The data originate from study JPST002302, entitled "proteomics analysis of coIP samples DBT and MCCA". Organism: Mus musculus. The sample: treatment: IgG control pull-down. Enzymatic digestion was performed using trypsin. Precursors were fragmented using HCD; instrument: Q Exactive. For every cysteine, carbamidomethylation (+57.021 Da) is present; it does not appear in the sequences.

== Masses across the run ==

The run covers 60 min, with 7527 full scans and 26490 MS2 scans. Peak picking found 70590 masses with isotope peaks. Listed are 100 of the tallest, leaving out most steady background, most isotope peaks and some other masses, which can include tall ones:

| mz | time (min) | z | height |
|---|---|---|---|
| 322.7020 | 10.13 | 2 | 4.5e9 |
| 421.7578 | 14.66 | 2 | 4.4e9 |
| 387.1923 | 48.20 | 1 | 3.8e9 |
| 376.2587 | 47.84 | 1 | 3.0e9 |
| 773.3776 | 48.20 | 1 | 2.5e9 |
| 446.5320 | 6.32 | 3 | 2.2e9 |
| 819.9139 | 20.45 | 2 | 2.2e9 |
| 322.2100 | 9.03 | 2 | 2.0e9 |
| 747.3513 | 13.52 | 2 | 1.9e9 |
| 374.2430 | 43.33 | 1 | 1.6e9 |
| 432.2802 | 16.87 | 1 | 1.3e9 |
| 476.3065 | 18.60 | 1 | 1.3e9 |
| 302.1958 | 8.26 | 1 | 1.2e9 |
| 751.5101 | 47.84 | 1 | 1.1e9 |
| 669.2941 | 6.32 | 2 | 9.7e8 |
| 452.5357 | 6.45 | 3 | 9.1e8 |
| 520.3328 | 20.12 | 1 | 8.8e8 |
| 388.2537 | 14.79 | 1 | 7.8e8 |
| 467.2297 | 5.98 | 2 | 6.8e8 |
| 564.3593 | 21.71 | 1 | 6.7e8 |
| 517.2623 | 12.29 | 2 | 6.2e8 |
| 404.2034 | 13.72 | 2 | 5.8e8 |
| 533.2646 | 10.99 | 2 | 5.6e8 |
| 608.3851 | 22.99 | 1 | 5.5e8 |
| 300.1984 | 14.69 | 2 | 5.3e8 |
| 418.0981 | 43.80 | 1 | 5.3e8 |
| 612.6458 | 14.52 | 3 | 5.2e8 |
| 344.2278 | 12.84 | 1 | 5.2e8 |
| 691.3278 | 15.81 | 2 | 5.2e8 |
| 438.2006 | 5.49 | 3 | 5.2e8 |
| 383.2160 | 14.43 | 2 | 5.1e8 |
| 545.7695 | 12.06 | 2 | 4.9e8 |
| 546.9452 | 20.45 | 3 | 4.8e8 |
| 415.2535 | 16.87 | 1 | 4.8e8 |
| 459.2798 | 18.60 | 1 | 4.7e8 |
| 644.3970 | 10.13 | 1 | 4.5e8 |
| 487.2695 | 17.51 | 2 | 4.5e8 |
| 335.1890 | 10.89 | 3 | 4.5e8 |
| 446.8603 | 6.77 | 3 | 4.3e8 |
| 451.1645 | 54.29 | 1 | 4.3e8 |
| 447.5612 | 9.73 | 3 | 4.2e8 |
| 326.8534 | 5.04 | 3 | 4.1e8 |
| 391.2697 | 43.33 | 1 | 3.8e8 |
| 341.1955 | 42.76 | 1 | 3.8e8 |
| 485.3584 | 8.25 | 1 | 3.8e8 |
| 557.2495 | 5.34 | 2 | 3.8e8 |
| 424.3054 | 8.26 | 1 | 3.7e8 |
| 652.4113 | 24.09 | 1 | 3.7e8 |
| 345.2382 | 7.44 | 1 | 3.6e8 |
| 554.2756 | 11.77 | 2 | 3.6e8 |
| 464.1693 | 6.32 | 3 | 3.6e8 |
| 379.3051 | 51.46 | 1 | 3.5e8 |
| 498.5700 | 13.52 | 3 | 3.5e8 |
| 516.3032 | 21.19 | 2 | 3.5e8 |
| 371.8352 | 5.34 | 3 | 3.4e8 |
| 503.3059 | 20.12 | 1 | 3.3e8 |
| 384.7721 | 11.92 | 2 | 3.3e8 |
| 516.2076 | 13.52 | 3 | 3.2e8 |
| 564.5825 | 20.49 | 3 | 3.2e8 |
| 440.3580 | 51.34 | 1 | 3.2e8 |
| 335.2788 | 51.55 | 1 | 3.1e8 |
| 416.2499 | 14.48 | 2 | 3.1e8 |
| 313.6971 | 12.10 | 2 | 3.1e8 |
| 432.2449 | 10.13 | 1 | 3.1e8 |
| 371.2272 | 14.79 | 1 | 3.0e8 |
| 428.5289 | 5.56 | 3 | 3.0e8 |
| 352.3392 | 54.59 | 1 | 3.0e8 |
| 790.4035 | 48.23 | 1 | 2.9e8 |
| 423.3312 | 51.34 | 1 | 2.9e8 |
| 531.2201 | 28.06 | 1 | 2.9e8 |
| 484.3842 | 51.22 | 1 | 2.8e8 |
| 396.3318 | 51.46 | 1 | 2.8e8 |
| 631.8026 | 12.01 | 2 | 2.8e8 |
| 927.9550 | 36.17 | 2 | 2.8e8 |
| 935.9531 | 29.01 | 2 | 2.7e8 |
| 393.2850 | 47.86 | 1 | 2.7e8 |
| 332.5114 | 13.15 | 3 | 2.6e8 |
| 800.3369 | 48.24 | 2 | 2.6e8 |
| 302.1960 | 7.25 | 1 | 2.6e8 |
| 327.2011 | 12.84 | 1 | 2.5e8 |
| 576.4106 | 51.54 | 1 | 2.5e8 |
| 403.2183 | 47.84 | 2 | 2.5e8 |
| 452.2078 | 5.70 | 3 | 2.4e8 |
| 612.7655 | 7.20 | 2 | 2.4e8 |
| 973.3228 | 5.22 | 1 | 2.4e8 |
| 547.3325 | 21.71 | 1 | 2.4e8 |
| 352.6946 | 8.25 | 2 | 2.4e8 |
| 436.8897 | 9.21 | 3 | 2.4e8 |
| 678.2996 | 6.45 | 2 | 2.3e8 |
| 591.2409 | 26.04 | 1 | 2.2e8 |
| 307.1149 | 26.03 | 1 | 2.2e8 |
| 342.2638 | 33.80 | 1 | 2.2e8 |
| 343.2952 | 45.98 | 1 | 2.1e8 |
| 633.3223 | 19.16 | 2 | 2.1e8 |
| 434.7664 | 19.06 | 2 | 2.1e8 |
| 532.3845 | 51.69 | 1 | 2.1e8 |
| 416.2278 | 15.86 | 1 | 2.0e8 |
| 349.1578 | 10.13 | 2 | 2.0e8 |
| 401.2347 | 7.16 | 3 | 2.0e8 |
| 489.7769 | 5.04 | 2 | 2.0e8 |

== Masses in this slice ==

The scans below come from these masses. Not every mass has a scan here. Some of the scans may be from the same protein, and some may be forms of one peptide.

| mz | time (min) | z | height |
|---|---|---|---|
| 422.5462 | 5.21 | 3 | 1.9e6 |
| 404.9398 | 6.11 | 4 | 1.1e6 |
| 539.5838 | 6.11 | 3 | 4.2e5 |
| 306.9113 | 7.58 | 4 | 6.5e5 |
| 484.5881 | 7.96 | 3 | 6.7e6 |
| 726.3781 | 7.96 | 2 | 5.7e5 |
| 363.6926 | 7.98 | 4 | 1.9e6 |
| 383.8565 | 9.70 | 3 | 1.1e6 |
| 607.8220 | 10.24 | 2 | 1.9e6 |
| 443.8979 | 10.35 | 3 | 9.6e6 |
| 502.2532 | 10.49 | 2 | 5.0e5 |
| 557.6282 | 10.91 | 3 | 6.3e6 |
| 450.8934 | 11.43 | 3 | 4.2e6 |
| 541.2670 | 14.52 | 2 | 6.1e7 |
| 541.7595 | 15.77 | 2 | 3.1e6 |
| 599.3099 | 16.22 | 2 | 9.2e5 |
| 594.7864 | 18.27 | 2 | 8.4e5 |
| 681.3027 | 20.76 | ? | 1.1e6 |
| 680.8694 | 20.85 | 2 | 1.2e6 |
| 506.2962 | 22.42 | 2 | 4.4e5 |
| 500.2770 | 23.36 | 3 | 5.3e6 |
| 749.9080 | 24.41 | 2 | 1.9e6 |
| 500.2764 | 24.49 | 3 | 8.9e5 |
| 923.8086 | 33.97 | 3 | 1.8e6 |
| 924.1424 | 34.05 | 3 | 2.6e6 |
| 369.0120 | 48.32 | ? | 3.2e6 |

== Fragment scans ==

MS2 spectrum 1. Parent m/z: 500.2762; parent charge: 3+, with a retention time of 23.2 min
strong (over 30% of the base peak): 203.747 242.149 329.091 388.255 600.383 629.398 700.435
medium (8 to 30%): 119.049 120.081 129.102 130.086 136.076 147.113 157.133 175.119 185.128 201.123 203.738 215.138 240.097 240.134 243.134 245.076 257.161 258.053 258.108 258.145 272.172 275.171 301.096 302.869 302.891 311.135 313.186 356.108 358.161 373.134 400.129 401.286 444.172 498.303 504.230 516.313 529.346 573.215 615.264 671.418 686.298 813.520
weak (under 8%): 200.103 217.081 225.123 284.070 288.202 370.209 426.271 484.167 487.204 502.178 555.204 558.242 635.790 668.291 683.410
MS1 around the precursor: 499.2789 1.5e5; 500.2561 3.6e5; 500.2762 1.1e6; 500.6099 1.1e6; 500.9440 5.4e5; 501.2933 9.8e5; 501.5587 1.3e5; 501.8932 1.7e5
Best match: IEDEQALALQLQK - very strong, 99%
From: Myosin-6 (Myh6, Q02566)
Peak assignments:
129.102,y1-H2O
130.086,y1-NH3
147.113,y1
215.138,a2
225.123,b2-H2O
243.134,b2
257.161,y2-H2O
258.145,y2-NH3
275.171,y2
313.186,internal QAL
358.161,b3
370.209,internal QLQ
373.134,internal DEQ
388.255,y3
426.271,internal LALQ
444.172,internal DEQA
487.204,b4
498.303,y9-NH3++
502.178,internal EDEQ
516.313,y4
615.264,b5
629.398,y5
668.291,b6-H2O
683.410,y6-NH3
686.298,b6
700.435,y6
813.520,y7

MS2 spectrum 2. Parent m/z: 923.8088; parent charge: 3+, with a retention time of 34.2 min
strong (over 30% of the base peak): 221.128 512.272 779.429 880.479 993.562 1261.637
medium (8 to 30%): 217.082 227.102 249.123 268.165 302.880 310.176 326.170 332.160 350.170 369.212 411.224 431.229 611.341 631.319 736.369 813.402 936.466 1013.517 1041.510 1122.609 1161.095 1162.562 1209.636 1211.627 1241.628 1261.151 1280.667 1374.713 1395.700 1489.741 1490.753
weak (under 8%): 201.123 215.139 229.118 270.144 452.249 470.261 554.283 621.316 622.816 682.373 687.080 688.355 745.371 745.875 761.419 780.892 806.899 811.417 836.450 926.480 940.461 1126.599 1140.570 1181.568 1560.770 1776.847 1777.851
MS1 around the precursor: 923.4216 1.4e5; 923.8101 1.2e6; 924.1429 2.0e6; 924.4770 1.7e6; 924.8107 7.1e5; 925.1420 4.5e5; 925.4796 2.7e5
Best match: TPQVSAELAQSYSSVIPSSGYLPSATK as its M+1 isotope - weak, 40%
From: Glutamine and serine-rich protein 1 (Qser1, A0A338P6K9), if the peptide is right
Peak assignments:
554.283,y11++
761.419,y7-H2O
779.429,y7
836.450,y8
936.466,y18++

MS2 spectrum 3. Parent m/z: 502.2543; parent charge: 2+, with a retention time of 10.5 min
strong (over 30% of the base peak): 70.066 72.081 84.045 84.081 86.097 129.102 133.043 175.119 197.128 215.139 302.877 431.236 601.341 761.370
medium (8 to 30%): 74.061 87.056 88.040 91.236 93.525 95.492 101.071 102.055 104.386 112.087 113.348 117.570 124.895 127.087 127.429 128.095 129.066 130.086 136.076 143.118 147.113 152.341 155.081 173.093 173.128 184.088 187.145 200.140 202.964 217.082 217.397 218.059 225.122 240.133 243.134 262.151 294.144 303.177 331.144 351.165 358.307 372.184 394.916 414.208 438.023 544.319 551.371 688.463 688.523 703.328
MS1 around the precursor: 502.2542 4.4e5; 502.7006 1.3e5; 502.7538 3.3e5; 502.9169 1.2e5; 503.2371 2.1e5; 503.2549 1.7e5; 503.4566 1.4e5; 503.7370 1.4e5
Best match: EICGIQQR - very strong, 99%
From: Obscurin (Obscn, A2AAJ9)
Peak assignments:
84.045,imm E-H2O
86.097,imm L/I
101.071,imm Q
102.055,a1
112.087,imm R-NH3
133.043,imm C(cam)
175.119,y1
215.139,a2
225.122,b2-H2O
243.134,b2
303.177,y2
331.144,internal ICG
414.208,y3-NH3
431.236,y3
544.319,y4
601.341,y5
761.370,y6

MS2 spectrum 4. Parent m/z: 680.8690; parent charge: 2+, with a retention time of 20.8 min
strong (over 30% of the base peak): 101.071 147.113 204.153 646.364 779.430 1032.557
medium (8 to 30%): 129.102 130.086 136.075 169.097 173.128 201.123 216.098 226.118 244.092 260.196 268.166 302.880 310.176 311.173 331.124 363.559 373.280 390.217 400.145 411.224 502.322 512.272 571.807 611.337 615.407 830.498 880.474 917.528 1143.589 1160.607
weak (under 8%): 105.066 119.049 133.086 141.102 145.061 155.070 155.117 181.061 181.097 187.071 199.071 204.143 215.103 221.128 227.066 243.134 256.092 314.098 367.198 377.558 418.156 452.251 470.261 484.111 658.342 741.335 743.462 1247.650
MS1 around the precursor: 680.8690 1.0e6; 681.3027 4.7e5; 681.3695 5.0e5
Best match: LSQDSSQIELLK - very strong, 99%
From: Ryanodine receptor 2 (Ryr2, E9Q401) (or a close relative)
Peak assignments:
101.071,imm Q
129.102,y1-H2O
130.086,y1-NH3
147.113,y1
173.128,a2
201.123,b2
260.196,y2
311.173,b3-H2O
331.124,internal SQD
373.280,y3
418.156,internal SQDS
502.322,y4
571.807,y10-H2O++
615.407,y5
743.462,y6
830.498,y7
917.528,y8
1032.557,y9
1143.589,y10-NH3
1160.607,y10
1247.650,y11

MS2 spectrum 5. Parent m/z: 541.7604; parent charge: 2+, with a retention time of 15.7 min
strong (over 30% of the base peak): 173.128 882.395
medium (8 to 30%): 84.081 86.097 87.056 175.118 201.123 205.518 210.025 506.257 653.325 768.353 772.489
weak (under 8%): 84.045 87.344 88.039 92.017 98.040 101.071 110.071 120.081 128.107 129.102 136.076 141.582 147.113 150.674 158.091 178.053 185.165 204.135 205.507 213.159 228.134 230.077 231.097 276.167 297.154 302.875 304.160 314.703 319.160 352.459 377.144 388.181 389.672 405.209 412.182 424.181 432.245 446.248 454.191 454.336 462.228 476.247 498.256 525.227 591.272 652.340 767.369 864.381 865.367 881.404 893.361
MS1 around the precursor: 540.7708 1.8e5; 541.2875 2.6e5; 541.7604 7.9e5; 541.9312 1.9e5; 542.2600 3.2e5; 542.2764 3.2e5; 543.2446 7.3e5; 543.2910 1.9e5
Best match: SLNDFTTQ(deam)R - very strong, 99%
From: Myosin-6 (Myh6, Q02566)
Peak assignments:
86.097,imm L/I
87.056,imm N
88.039,imm D
120.081,imm F
158.091,y1-NH3
173.128,a2
175.118,y1
201.123,b2
228.134,internal LN
230.077,internal ND
231.097,internal TQ(deam)
297.154,b3-H2O
304.160,y2
377.144,internal NDF
388.181,y3-NH3
405.209,y3
412.182,b4-H2O
506.257,y4
653.325,y5
768.353,y6
864.381,y7-H2O
865.367,y7-NH3
882.395,y7

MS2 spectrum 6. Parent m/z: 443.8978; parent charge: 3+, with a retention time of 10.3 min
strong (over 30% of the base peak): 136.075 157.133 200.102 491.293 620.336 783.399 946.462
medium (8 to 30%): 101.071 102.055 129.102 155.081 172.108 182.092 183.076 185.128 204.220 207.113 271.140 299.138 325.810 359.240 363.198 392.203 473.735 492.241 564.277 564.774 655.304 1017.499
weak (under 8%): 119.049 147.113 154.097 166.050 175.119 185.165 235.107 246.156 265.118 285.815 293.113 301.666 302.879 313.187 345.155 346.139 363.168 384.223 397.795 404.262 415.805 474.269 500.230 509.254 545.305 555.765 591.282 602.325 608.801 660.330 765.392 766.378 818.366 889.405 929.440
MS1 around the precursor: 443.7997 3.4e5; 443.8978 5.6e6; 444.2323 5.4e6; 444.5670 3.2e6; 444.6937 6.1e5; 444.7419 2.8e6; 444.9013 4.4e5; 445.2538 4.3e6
Best match: not identified

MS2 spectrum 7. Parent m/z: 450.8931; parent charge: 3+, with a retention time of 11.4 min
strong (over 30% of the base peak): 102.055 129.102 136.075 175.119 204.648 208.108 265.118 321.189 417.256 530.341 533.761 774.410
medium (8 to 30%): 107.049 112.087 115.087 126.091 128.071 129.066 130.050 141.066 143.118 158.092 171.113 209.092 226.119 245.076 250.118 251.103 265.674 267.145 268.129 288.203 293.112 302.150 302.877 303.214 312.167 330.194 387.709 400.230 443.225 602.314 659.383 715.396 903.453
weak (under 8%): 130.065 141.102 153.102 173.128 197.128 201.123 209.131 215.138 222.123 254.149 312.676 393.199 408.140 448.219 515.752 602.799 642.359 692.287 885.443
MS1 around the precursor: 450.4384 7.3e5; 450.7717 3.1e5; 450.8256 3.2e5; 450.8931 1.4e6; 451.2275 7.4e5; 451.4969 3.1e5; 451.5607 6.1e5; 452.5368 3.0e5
Best match: not identified

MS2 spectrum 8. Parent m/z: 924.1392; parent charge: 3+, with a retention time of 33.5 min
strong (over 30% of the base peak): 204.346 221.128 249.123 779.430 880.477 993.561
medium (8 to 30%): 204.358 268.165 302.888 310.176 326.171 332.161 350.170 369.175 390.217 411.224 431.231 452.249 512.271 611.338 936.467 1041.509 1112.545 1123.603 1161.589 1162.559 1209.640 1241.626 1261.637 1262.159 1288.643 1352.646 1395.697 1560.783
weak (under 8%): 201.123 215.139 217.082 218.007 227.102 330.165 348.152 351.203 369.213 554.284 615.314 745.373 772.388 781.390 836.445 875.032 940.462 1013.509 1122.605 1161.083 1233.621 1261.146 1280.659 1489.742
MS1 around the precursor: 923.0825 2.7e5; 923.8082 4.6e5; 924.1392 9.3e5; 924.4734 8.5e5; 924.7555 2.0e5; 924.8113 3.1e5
Best match: TPQVSAELAQSYSSVIPSSGYLPSATK as its M+2 isotope - very weak, 35%
From: Glutamine and serine-rich protein 1 (Qser1, A0A338P6K9), if the peptide is right
Peak assignments:
390.217,y7++
554.284,y11++
779.430,y7
836.445,y8
936.467,y18++
1112.545,b11

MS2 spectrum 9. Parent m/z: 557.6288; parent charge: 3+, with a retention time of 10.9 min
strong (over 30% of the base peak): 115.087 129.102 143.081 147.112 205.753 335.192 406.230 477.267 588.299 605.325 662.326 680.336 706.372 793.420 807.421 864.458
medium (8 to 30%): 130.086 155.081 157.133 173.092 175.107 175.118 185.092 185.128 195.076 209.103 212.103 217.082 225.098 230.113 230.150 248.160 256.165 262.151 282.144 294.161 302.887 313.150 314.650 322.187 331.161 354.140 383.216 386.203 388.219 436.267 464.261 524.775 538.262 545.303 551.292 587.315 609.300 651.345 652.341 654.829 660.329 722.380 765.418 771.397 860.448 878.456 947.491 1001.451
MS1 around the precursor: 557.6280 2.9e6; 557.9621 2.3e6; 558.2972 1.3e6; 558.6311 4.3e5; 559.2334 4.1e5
Best match: AALAHSEIATTQAASTK - very strong, 99%
From: Plectin (Plec, Q9QXS1)
Peak assignments:
115.087,a2
129.102,y1-H2O
130.086,y1-NH3
143.081,b2
147.112,y1
155.081,internal AT-H2O
157.133,internal AL-CO
173.092,internal AT
185.128,internal AL
209.103,internal AH
212.103,internal TQ-H2O
217.082,internal SE
225.098,internal HS
230.113,internal TQ
230.150,y2-H2O
248.160,y2
256.165,b3
294.161,y6-H2O++
313.150,internal TTQ-H2O
322.187,internal LAH
331.161,internal TTQ
335.192,y3
354.140,internal HSE
388.219,y4-H2O
406.230,y4
436.267,a5
464.261,b5
477.267,y5
524.775,b11-H2O++
551.292,b6
587.315,y6-H2O
588.299,y6-NH3
605.325,y6
652.341,a7
660.329,b14-NH3++
662.326,b7-H2O
680.336,b7
706.372,y7
793.420,b8
807.421,y8
860.448,y9-H2O
864.458,b9
878.456,y9
947.491,b10-H2O

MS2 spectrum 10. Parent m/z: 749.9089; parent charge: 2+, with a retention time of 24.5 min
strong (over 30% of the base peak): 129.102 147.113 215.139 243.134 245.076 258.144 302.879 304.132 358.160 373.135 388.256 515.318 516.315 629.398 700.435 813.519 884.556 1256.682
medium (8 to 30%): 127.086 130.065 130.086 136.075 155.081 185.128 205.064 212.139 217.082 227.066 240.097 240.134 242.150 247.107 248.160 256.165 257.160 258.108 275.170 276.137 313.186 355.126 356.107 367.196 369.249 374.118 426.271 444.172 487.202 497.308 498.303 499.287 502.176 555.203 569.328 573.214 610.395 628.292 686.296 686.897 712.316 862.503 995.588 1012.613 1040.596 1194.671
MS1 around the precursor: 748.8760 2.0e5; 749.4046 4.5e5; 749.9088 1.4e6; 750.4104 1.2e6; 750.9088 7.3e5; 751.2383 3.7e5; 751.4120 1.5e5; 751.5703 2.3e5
The same neutral mass as scan 1, in a different charge state. Shared peaks include that scan's b6, y1, y2, y3, y4, y5, y6 and y7.
Best match: IEDEQALALQLQK - very strong, 99%
From: Myosin-6 (Myh6, Q02566)
Peak assignments:
129.102,y1-H2O
130.086,y1-NH3
147.113,y1
185.128,internal AL
215.139,a2
217.082,internal ED-CO
227.066,internal ED-H2O
240.097,internal EQ-H2O
242.150,internal LQ
243.134,b2
245.076,internal ED
256.165,internal ALA
257.160,y2-H2O
258.108,internal EQ
258.144,y2-NH3
275.170,y2
313.186,internal QAL
355.126,internal DEQ-H2O
356.107,internal EDE-H2O
358.160,b3
369.249,internal ALAL
373.135,internal DEQ
374.118,internal EDE
388.256,y3
426.271,internal LALQ
444.172,internal DEQA
487.202,b4
498.303,y4-H2O
499.287,y4-NH3
502.176,internal EDEQ
516.315,y4
629.398,y5
686.296,b6
700.435,y6
813.519,y7
884.556,y8
995.588,y9-NH3
1012.613,y9
1256.682,y11

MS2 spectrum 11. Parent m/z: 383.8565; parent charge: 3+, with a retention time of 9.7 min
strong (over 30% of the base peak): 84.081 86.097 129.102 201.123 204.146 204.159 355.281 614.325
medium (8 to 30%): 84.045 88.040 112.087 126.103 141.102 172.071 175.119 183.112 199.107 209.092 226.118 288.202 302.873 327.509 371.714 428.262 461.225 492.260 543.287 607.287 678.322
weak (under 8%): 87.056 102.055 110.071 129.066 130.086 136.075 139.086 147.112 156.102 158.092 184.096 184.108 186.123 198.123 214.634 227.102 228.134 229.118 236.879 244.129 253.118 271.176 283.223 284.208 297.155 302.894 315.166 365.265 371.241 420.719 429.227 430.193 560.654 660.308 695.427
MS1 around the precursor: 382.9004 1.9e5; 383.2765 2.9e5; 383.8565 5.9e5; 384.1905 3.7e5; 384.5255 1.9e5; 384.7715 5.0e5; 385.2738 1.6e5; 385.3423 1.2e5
Best match: DLDKADGM(ox)IR - very strong, 99%
From: Plectin (Plec, Q9QXS1)
Peak assignments:
84.081,imm K-NH3
86.097,imm L/I
88.040,a1
112.087,imm R-NH3
158.092,y1-NH3
175.119,y1
201.123,a2
229.118,b2
271.176,y2-NH3
288.202,y2
315.166,internal DKA
371.241,y3-CH4SO
428.262,y4-CH4SO
429.227,y8-CH4SO++
430.193,internal DKAD
461.225,y8++
492.260,y4
543.287,y5-CH4SO
607.287,y5
614.325,y6-CH4SO
660.308,y6-H2O
678.322,y6

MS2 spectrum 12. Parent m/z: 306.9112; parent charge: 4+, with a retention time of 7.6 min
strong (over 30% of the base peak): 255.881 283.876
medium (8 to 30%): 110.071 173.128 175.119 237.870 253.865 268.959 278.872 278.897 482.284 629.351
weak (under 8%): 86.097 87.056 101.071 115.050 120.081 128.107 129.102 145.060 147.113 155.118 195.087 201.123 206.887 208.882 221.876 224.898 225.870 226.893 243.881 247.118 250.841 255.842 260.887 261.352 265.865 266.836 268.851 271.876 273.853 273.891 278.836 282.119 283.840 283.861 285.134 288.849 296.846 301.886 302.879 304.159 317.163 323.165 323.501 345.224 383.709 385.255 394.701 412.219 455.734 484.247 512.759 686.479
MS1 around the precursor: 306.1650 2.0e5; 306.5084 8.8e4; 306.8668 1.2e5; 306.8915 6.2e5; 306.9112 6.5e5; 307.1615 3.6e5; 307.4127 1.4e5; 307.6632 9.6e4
Best match: TVGGSGHFHAVR - very strong, 99%
From: Obscurin (Obscn, A2AAJ9)
Peak assignments:
110.071,imm H
120.081,imm F
173.128,a2
175.119,y1
201.123,b2
282.119,internal SGH
304.159,y8+++
323.165,y9+++
323.501,y9+++ 13C
345.224,y3
383.709,y6++
412.219,y7++
455.734,y8++
482.284,y4
484.247,y9++
512.759,y10++
629.351,y5

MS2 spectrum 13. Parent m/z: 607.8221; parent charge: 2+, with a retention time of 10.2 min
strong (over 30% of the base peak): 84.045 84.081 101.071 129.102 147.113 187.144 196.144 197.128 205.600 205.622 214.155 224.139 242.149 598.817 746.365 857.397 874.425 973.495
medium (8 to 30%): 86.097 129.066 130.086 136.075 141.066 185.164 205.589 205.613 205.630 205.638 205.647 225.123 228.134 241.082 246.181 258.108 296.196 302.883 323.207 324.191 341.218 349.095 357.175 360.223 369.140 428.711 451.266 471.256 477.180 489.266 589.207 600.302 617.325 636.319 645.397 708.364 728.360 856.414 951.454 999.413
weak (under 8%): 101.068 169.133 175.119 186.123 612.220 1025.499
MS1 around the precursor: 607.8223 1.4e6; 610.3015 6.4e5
Best match: QLVQEQENVK - very strong, 99%
From: Desmoplakin (Dsp, E9Q557)
Peak assignments:
84.045,imm E-H2O
84.081,imm K-NH3
86.097,imm L/I
101.071,a1
129.102,y1-H2O
130.086,y1-NH3
147.113,y1
214.155,a2
224.139,b2-H2O
225.123,b2-NH3
228.134,internal VQ
242.149,b2
246.181,y2
258.108,internal QE
323.207,b3-H2O
324.191,b3-NH3
341.218,b3
357.175,internal VQE
360.223,y3
428.711,y7-H2O++
451.266,b4-H2O
471.256,y4-H2O
489.266,y4
598.817,parent-H2O++
600.302,y5-NH3
617.325,y5
708.364,b6-H2O
728.360,y6-H2O
746.365,y6
856.414,y7-H2O
857.397,y7-NH3
874.425,y7
951.454,b8-H2O
973.495,y8

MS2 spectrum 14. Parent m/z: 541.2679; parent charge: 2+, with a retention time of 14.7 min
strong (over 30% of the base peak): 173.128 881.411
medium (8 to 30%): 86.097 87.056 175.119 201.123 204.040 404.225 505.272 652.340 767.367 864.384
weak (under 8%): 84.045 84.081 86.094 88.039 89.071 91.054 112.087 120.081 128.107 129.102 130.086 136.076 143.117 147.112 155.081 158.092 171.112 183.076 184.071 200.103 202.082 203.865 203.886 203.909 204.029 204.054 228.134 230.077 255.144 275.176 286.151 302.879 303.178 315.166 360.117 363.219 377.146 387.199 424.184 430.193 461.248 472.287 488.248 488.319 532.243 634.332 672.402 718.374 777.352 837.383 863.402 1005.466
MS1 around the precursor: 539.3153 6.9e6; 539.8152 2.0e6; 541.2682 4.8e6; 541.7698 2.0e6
Compared with scan 5, the neutral mass is about 0.98 Da lighter. Shared peaks include that scan's b2 and y1. Moved by the same mass: scan 5's y2 to 303.178, y3 to 404.225, y4 to 505.272, y5 to 652.340, y6 to 767.367.
Best match: SLNDFTTQR - very strong, 99%
From: Myosin-6 (Myh6, Q02566)
Peak assignments:
84.045,imm Q-NH3
86.097,imm L/I
87.056,imm N
88.039,imm D
112.087,imm R-NH3
120.081,imm F
158.092,y1-NH3
173.128,a2
175.119,y1
201.123,b2
202.082,internal ND-CO
228.134,internal LN
230.077,internal ND
286.151,y2-NH3
303.178,y2
315.166,b3
377.146,internal NDF
387.199,y3-NH3
404.225,y3
430.193,b4
488.248,y4-NH3
505.272,y4
634.332,y5-H2O
652.340,y5
767.367,y6
863.402,y7-H2O
864.384,y7-NH3
881.411,y7

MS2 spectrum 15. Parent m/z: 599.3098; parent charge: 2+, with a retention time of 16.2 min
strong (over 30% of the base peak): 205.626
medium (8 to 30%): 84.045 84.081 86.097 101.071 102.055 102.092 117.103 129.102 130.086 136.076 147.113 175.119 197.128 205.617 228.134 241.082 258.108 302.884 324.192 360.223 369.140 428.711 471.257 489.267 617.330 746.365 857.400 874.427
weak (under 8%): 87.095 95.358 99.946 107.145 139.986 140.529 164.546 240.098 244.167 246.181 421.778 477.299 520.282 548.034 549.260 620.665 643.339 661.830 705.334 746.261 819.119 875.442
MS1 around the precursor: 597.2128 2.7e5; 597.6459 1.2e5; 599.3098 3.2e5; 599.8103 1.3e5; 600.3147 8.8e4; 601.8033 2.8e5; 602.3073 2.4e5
Compared with scan 13, this peptide measures about 17.02 Da lighter. Shared peaks include scan 13's y1, y2, y3, y4, y5, y6 and y7. Shifted by that mass: scan 13's b3 to 324.192.
Best match: (pyro)-QLVQEQENVK - very strong, 99%
From: Desmoplakin (Dsp, E9Q557)
Peak assignments:
84.045,a1
84.081,imm K-NH3
86.097,imm L/I
101.071,imm Q
102.055,imm E
129.102,y1-H2O
130.086,y1-NH3
147.113,y1
197.128,a2
246.181,y2
324.192,b3
360.223,y3
428.711,y7-H2O++
471.257,y4-H2O
489.267,y4
617.330,y5
746.365,y6
857.400,y7-NH3
874.427,y7

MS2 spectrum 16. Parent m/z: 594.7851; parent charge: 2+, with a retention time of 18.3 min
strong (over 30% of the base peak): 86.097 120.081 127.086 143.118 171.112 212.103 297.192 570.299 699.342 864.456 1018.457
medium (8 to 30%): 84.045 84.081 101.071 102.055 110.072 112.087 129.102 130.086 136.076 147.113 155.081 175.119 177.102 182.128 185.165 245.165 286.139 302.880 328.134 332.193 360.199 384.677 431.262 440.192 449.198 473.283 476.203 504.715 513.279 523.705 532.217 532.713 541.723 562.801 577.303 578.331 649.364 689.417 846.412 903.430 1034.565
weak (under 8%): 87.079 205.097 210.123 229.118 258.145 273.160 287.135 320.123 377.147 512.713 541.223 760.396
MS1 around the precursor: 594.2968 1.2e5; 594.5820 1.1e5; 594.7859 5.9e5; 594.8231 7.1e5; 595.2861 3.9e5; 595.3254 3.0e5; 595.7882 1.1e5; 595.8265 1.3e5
Best match: GLDGFQ(deam)GPSGPR - very strong, 99%
From: Collagen alpha-2(IV) chain (Col4a2, P08122)
Peak assignments:
86.097,imm L/I
112.087,imm R-NH3
120.081,imm F
127.086,internal GP-CO
143.118,a2
155.081,internal GP
171.112,b2
175.119,y1
177.102,internal GF-CO
205.097,internal GF
229.118,internal LD
258.145,a3
286.139,b3
320.123,internal DGF
513.279,y5
570.299,y6
699.342,y7
846.412,y8
903.430,y9
1018.457,y10

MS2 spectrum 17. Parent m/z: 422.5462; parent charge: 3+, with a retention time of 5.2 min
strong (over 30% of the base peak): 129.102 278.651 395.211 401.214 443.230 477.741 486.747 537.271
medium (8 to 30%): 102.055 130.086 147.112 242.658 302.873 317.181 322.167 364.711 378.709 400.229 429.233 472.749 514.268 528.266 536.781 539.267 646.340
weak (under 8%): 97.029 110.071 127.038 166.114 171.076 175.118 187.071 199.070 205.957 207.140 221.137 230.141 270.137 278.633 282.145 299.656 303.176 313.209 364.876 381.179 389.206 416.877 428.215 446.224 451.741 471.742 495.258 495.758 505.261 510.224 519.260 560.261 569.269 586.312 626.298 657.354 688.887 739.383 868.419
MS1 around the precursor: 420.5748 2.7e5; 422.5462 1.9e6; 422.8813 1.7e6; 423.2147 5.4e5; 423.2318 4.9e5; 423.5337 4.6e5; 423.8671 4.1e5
Best match: RRQDSLESM(ox)K - very strong, 99%
From: Desmoplakin (Dsp, E9Q557)
Peak assignments:
102.055,imm E
129.102,y1-H2O
130.086,y1-NH3
147.112,y1
221.137,b3++
270.137,b4-NH3++
278.651,b4++
313.209,b2
317.181,y3-CH4SO
322.167,b5++
378.709,b6++
381.179,y3
401.214,parent-CH4SO+++
443.230,b7++
446.224,y4-CH4SO
477.741,b8-H2O++
486.747,b8++
510.224,y4
539.267,b4-NH3
560.261,b9++
626.298,b5-NH3
646.340,y6-CH4SO
739.383,b6-NH3
868.419,b7-NH3

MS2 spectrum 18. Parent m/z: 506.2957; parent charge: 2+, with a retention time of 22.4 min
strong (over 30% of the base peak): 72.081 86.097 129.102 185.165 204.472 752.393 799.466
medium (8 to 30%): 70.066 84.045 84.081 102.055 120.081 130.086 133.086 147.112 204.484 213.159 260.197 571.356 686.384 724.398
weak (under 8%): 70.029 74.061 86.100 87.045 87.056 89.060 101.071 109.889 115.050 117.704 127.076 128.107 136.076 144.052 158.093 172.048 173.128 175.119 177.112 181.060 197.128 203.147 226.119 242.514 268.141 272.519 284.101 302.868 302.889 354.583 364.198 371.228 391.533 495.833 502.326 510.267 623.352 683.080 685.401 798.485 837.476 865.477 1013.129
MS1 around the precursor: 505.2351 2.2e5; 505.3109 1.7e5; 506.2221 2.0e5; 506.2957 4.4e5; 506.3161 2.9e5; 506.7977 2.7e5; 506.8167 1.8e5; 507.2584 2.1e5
Best match: (pyro)-QRLEIELK - strong, 95%
From: Desmoplakin (Dsp, E9Q557)
Peak assignments:
84.045,a1
84.081,imm K-NH3
86.097,imm L/I
101.071,imm Q
102.055,imm E
129.102,y1-H2O
130.086,y1-NH3
147.112,y1
260.197,y2
268.141,b2
364.198,b3-NH3
371.228,y3-H2O
502.326,y4
510.267,b4
623.352,b5
724.398,a6
752.393,b6
865.477,b7

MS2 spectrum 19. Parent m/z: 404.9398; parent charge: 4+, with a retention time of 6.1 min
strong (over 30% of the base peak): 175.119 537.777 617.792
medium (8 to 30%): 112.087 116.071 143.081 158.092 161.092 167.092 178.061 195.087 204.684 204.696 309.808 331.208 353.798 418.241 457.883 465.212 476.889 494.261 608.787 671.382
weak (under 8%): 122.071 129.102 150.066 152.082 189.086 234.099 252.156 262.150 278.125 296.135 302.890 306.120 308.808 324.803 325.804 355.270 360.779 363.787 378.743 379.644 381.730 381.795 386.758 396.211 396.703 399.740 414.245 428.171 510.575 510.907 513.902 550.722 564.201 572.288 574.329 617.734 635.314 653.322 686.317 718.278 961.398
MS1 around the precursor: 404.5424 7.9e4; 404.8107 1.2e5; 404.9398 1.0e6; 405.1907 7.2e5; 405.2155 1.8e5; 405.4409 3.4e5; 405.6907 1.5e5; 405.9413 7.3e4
Best match: STGHCSCRPGVSGVR - very strong, 99%
From: Laminin subunit beta-2 (Lamb2, Q61292)
Peak assignments:
112.087,imm R-NH3
158.092,y1-NH3
161.092,a2
167.092,internal GH-CO
175.119,y1
189.086,b2
195.087,internal GH
278.125,internal TGH-H2O
296.135,internal TGH
331.208,y3
414.245,y8++
418.241,y4
457.883,y12+++
476.889,y13+++
494.261,y9++
510.575,y14+++
510.907,y14+++ 13C
537.777,y10++
550.722,b10++
564.201,internal CSCR
574.329,y6
608.787,y11-H2O++
617.792,y11++
671.382,y7
686.317,y12++

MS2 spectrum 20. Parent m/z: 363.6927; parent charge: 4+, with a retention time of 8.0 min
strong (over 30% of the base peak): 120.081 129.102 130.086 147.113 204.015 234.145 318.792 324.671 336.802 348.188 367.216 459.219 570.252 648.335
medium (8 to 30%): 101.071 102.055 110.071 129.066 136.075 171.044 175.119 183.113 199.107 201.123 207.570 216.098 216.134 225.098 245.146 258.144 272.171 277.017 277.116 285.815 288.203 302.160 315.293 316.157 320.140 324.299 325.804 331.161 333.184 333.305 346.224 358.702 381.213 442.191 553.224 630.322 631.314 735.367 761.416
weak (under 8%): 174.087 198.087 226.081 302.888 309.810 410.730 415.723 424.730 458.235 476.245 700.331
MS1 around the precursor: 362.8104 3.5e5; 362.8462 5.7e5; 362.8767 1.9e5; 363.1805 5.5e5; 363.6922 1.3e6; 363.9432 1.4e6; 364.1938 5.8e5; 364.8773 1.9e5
Best match: KKEFDISQQNSK - very strong, 99%
From: Myosin-6 (Myh6, Q02566)
Peak assignments:
101.071,imm Q
102.055,imm E
120.081,imm F
129.102,b2++
130.086,y1-NH3
147.113,y1
183.113,internal IS-H2O
198.087,internal SQ-H2O
201.123,internal IS
216.098,internal SQ
216.134,y2-H2O
234.145,y2
258.144,internal KE
277.116,internal EF
316.157,b5-NH3++
324.671,b5++
331.161,y3-NH3
348.188,y3
381.213,b6++
415.723,b7-H2O++
424.730,b7++
458.235,y4-H2O
459.219,y4-NH3
476.245,y4
630.322,b5-H2O
631.314,b5-NH3
648.335,b5
761.416,b6

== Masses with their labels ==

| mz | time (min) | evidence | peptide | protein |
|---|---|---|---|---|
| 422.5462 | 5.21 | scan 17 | RRQDSLESM(ox)K | Dsp |
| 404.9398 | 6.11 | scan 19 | STGHCSCRPGVSGVR | Lamb2 |
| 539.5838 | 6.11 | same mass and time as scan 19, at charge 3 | STGHCSCRPGVSGVR | Lamb2 |
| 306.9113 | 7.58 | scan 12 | TVGGSGHFHAVR | Obscn |
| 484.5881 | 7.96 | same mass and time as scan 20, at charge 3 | KKEFDISQQNSK | Myh6 |
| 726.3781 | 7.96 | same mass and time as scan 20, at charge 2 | KKEFDISQQNSK | Myh6 |
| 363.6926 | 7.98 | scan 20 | KKEFDISQQNSK | Myh6 |
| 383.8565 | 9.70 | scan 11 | DLDKADGM(ox)IR | Plec |
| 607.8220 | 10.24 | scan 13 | QLVQEQENVK | Dsp |
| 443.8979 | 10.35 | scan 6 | no label | - |
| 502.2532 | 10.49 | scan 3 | EICGIQQR | Obscn |
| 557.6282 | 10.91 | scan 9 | AALAHSEIATTQAASTK | Plec |
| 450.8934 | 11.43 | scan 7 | no label | - |
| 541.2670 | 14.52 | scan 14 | SLNDFTTQR | Myh6 |
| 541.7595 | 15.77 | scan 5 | SLNDFTTQ(deam)R | Myh6 |
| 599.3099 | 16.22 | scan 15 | (pyro)-QLVQEQENVK | Dsp |
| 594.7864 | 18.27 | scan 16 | GLDGFQ(deam)GPSGPR | Col4a2 |
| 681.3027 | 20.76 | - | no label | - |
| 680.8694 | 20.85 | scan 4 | LSQDSSQIELLK | Ryr2 (or a close relative) |
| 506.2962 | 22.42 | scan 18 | (pyro)-QRLEIELK | Dsp |
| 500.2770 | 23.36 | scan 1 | IEDEQALALQLQK | Myh6 |
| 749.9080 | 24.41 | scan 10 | IEDEQALALQLQK | Myh6 |
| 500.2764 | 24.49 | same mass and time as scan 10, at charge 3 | IEDEQALALQLQK | Myh6 |
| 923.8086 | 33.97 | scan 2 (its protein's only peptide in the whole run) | TPQVSAELAQSYSSVIPSSGYLPSATK as its M+1 isotope (only a guess) | Qser1, if the peptide is right (rests on one peptide) |
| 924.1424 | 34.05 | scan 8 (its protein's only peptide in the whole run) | TPQVSAELAQSYSSVIPSSGYLPSATK as its M+2 isotope (only a guess) | Qser1, if the peptide is right (rests on one peptide) |
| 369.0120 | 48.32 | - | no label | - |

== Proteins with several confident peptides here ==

- Scans 1, 5, 10, 14 and 20: 3 peptides of Myosin-6 (Myh6, Q02566). These scans cover residues 1084-1108 and 1271-1279 of its 1938 residues.
- Scans 3 and 12: 2 peptides of Obscurin (Obscn, A2AAJ9). These scans cover residues 3208-3219 and 6947-6954 of its 8886 residues.
- Scans 9 and 11: 2 peptides of Plectin (Plec, Q9QXS1). These scans cover residues 589-598 and 2752-2768 of its 4691 residues.
- Scans 13, 15, 17 and 18: 3 peptides of Desmoplakin (Dsp, E9Q557). These scans cover residues 919-928, 1301-1308 and 1679-1688 of its 2883 residues.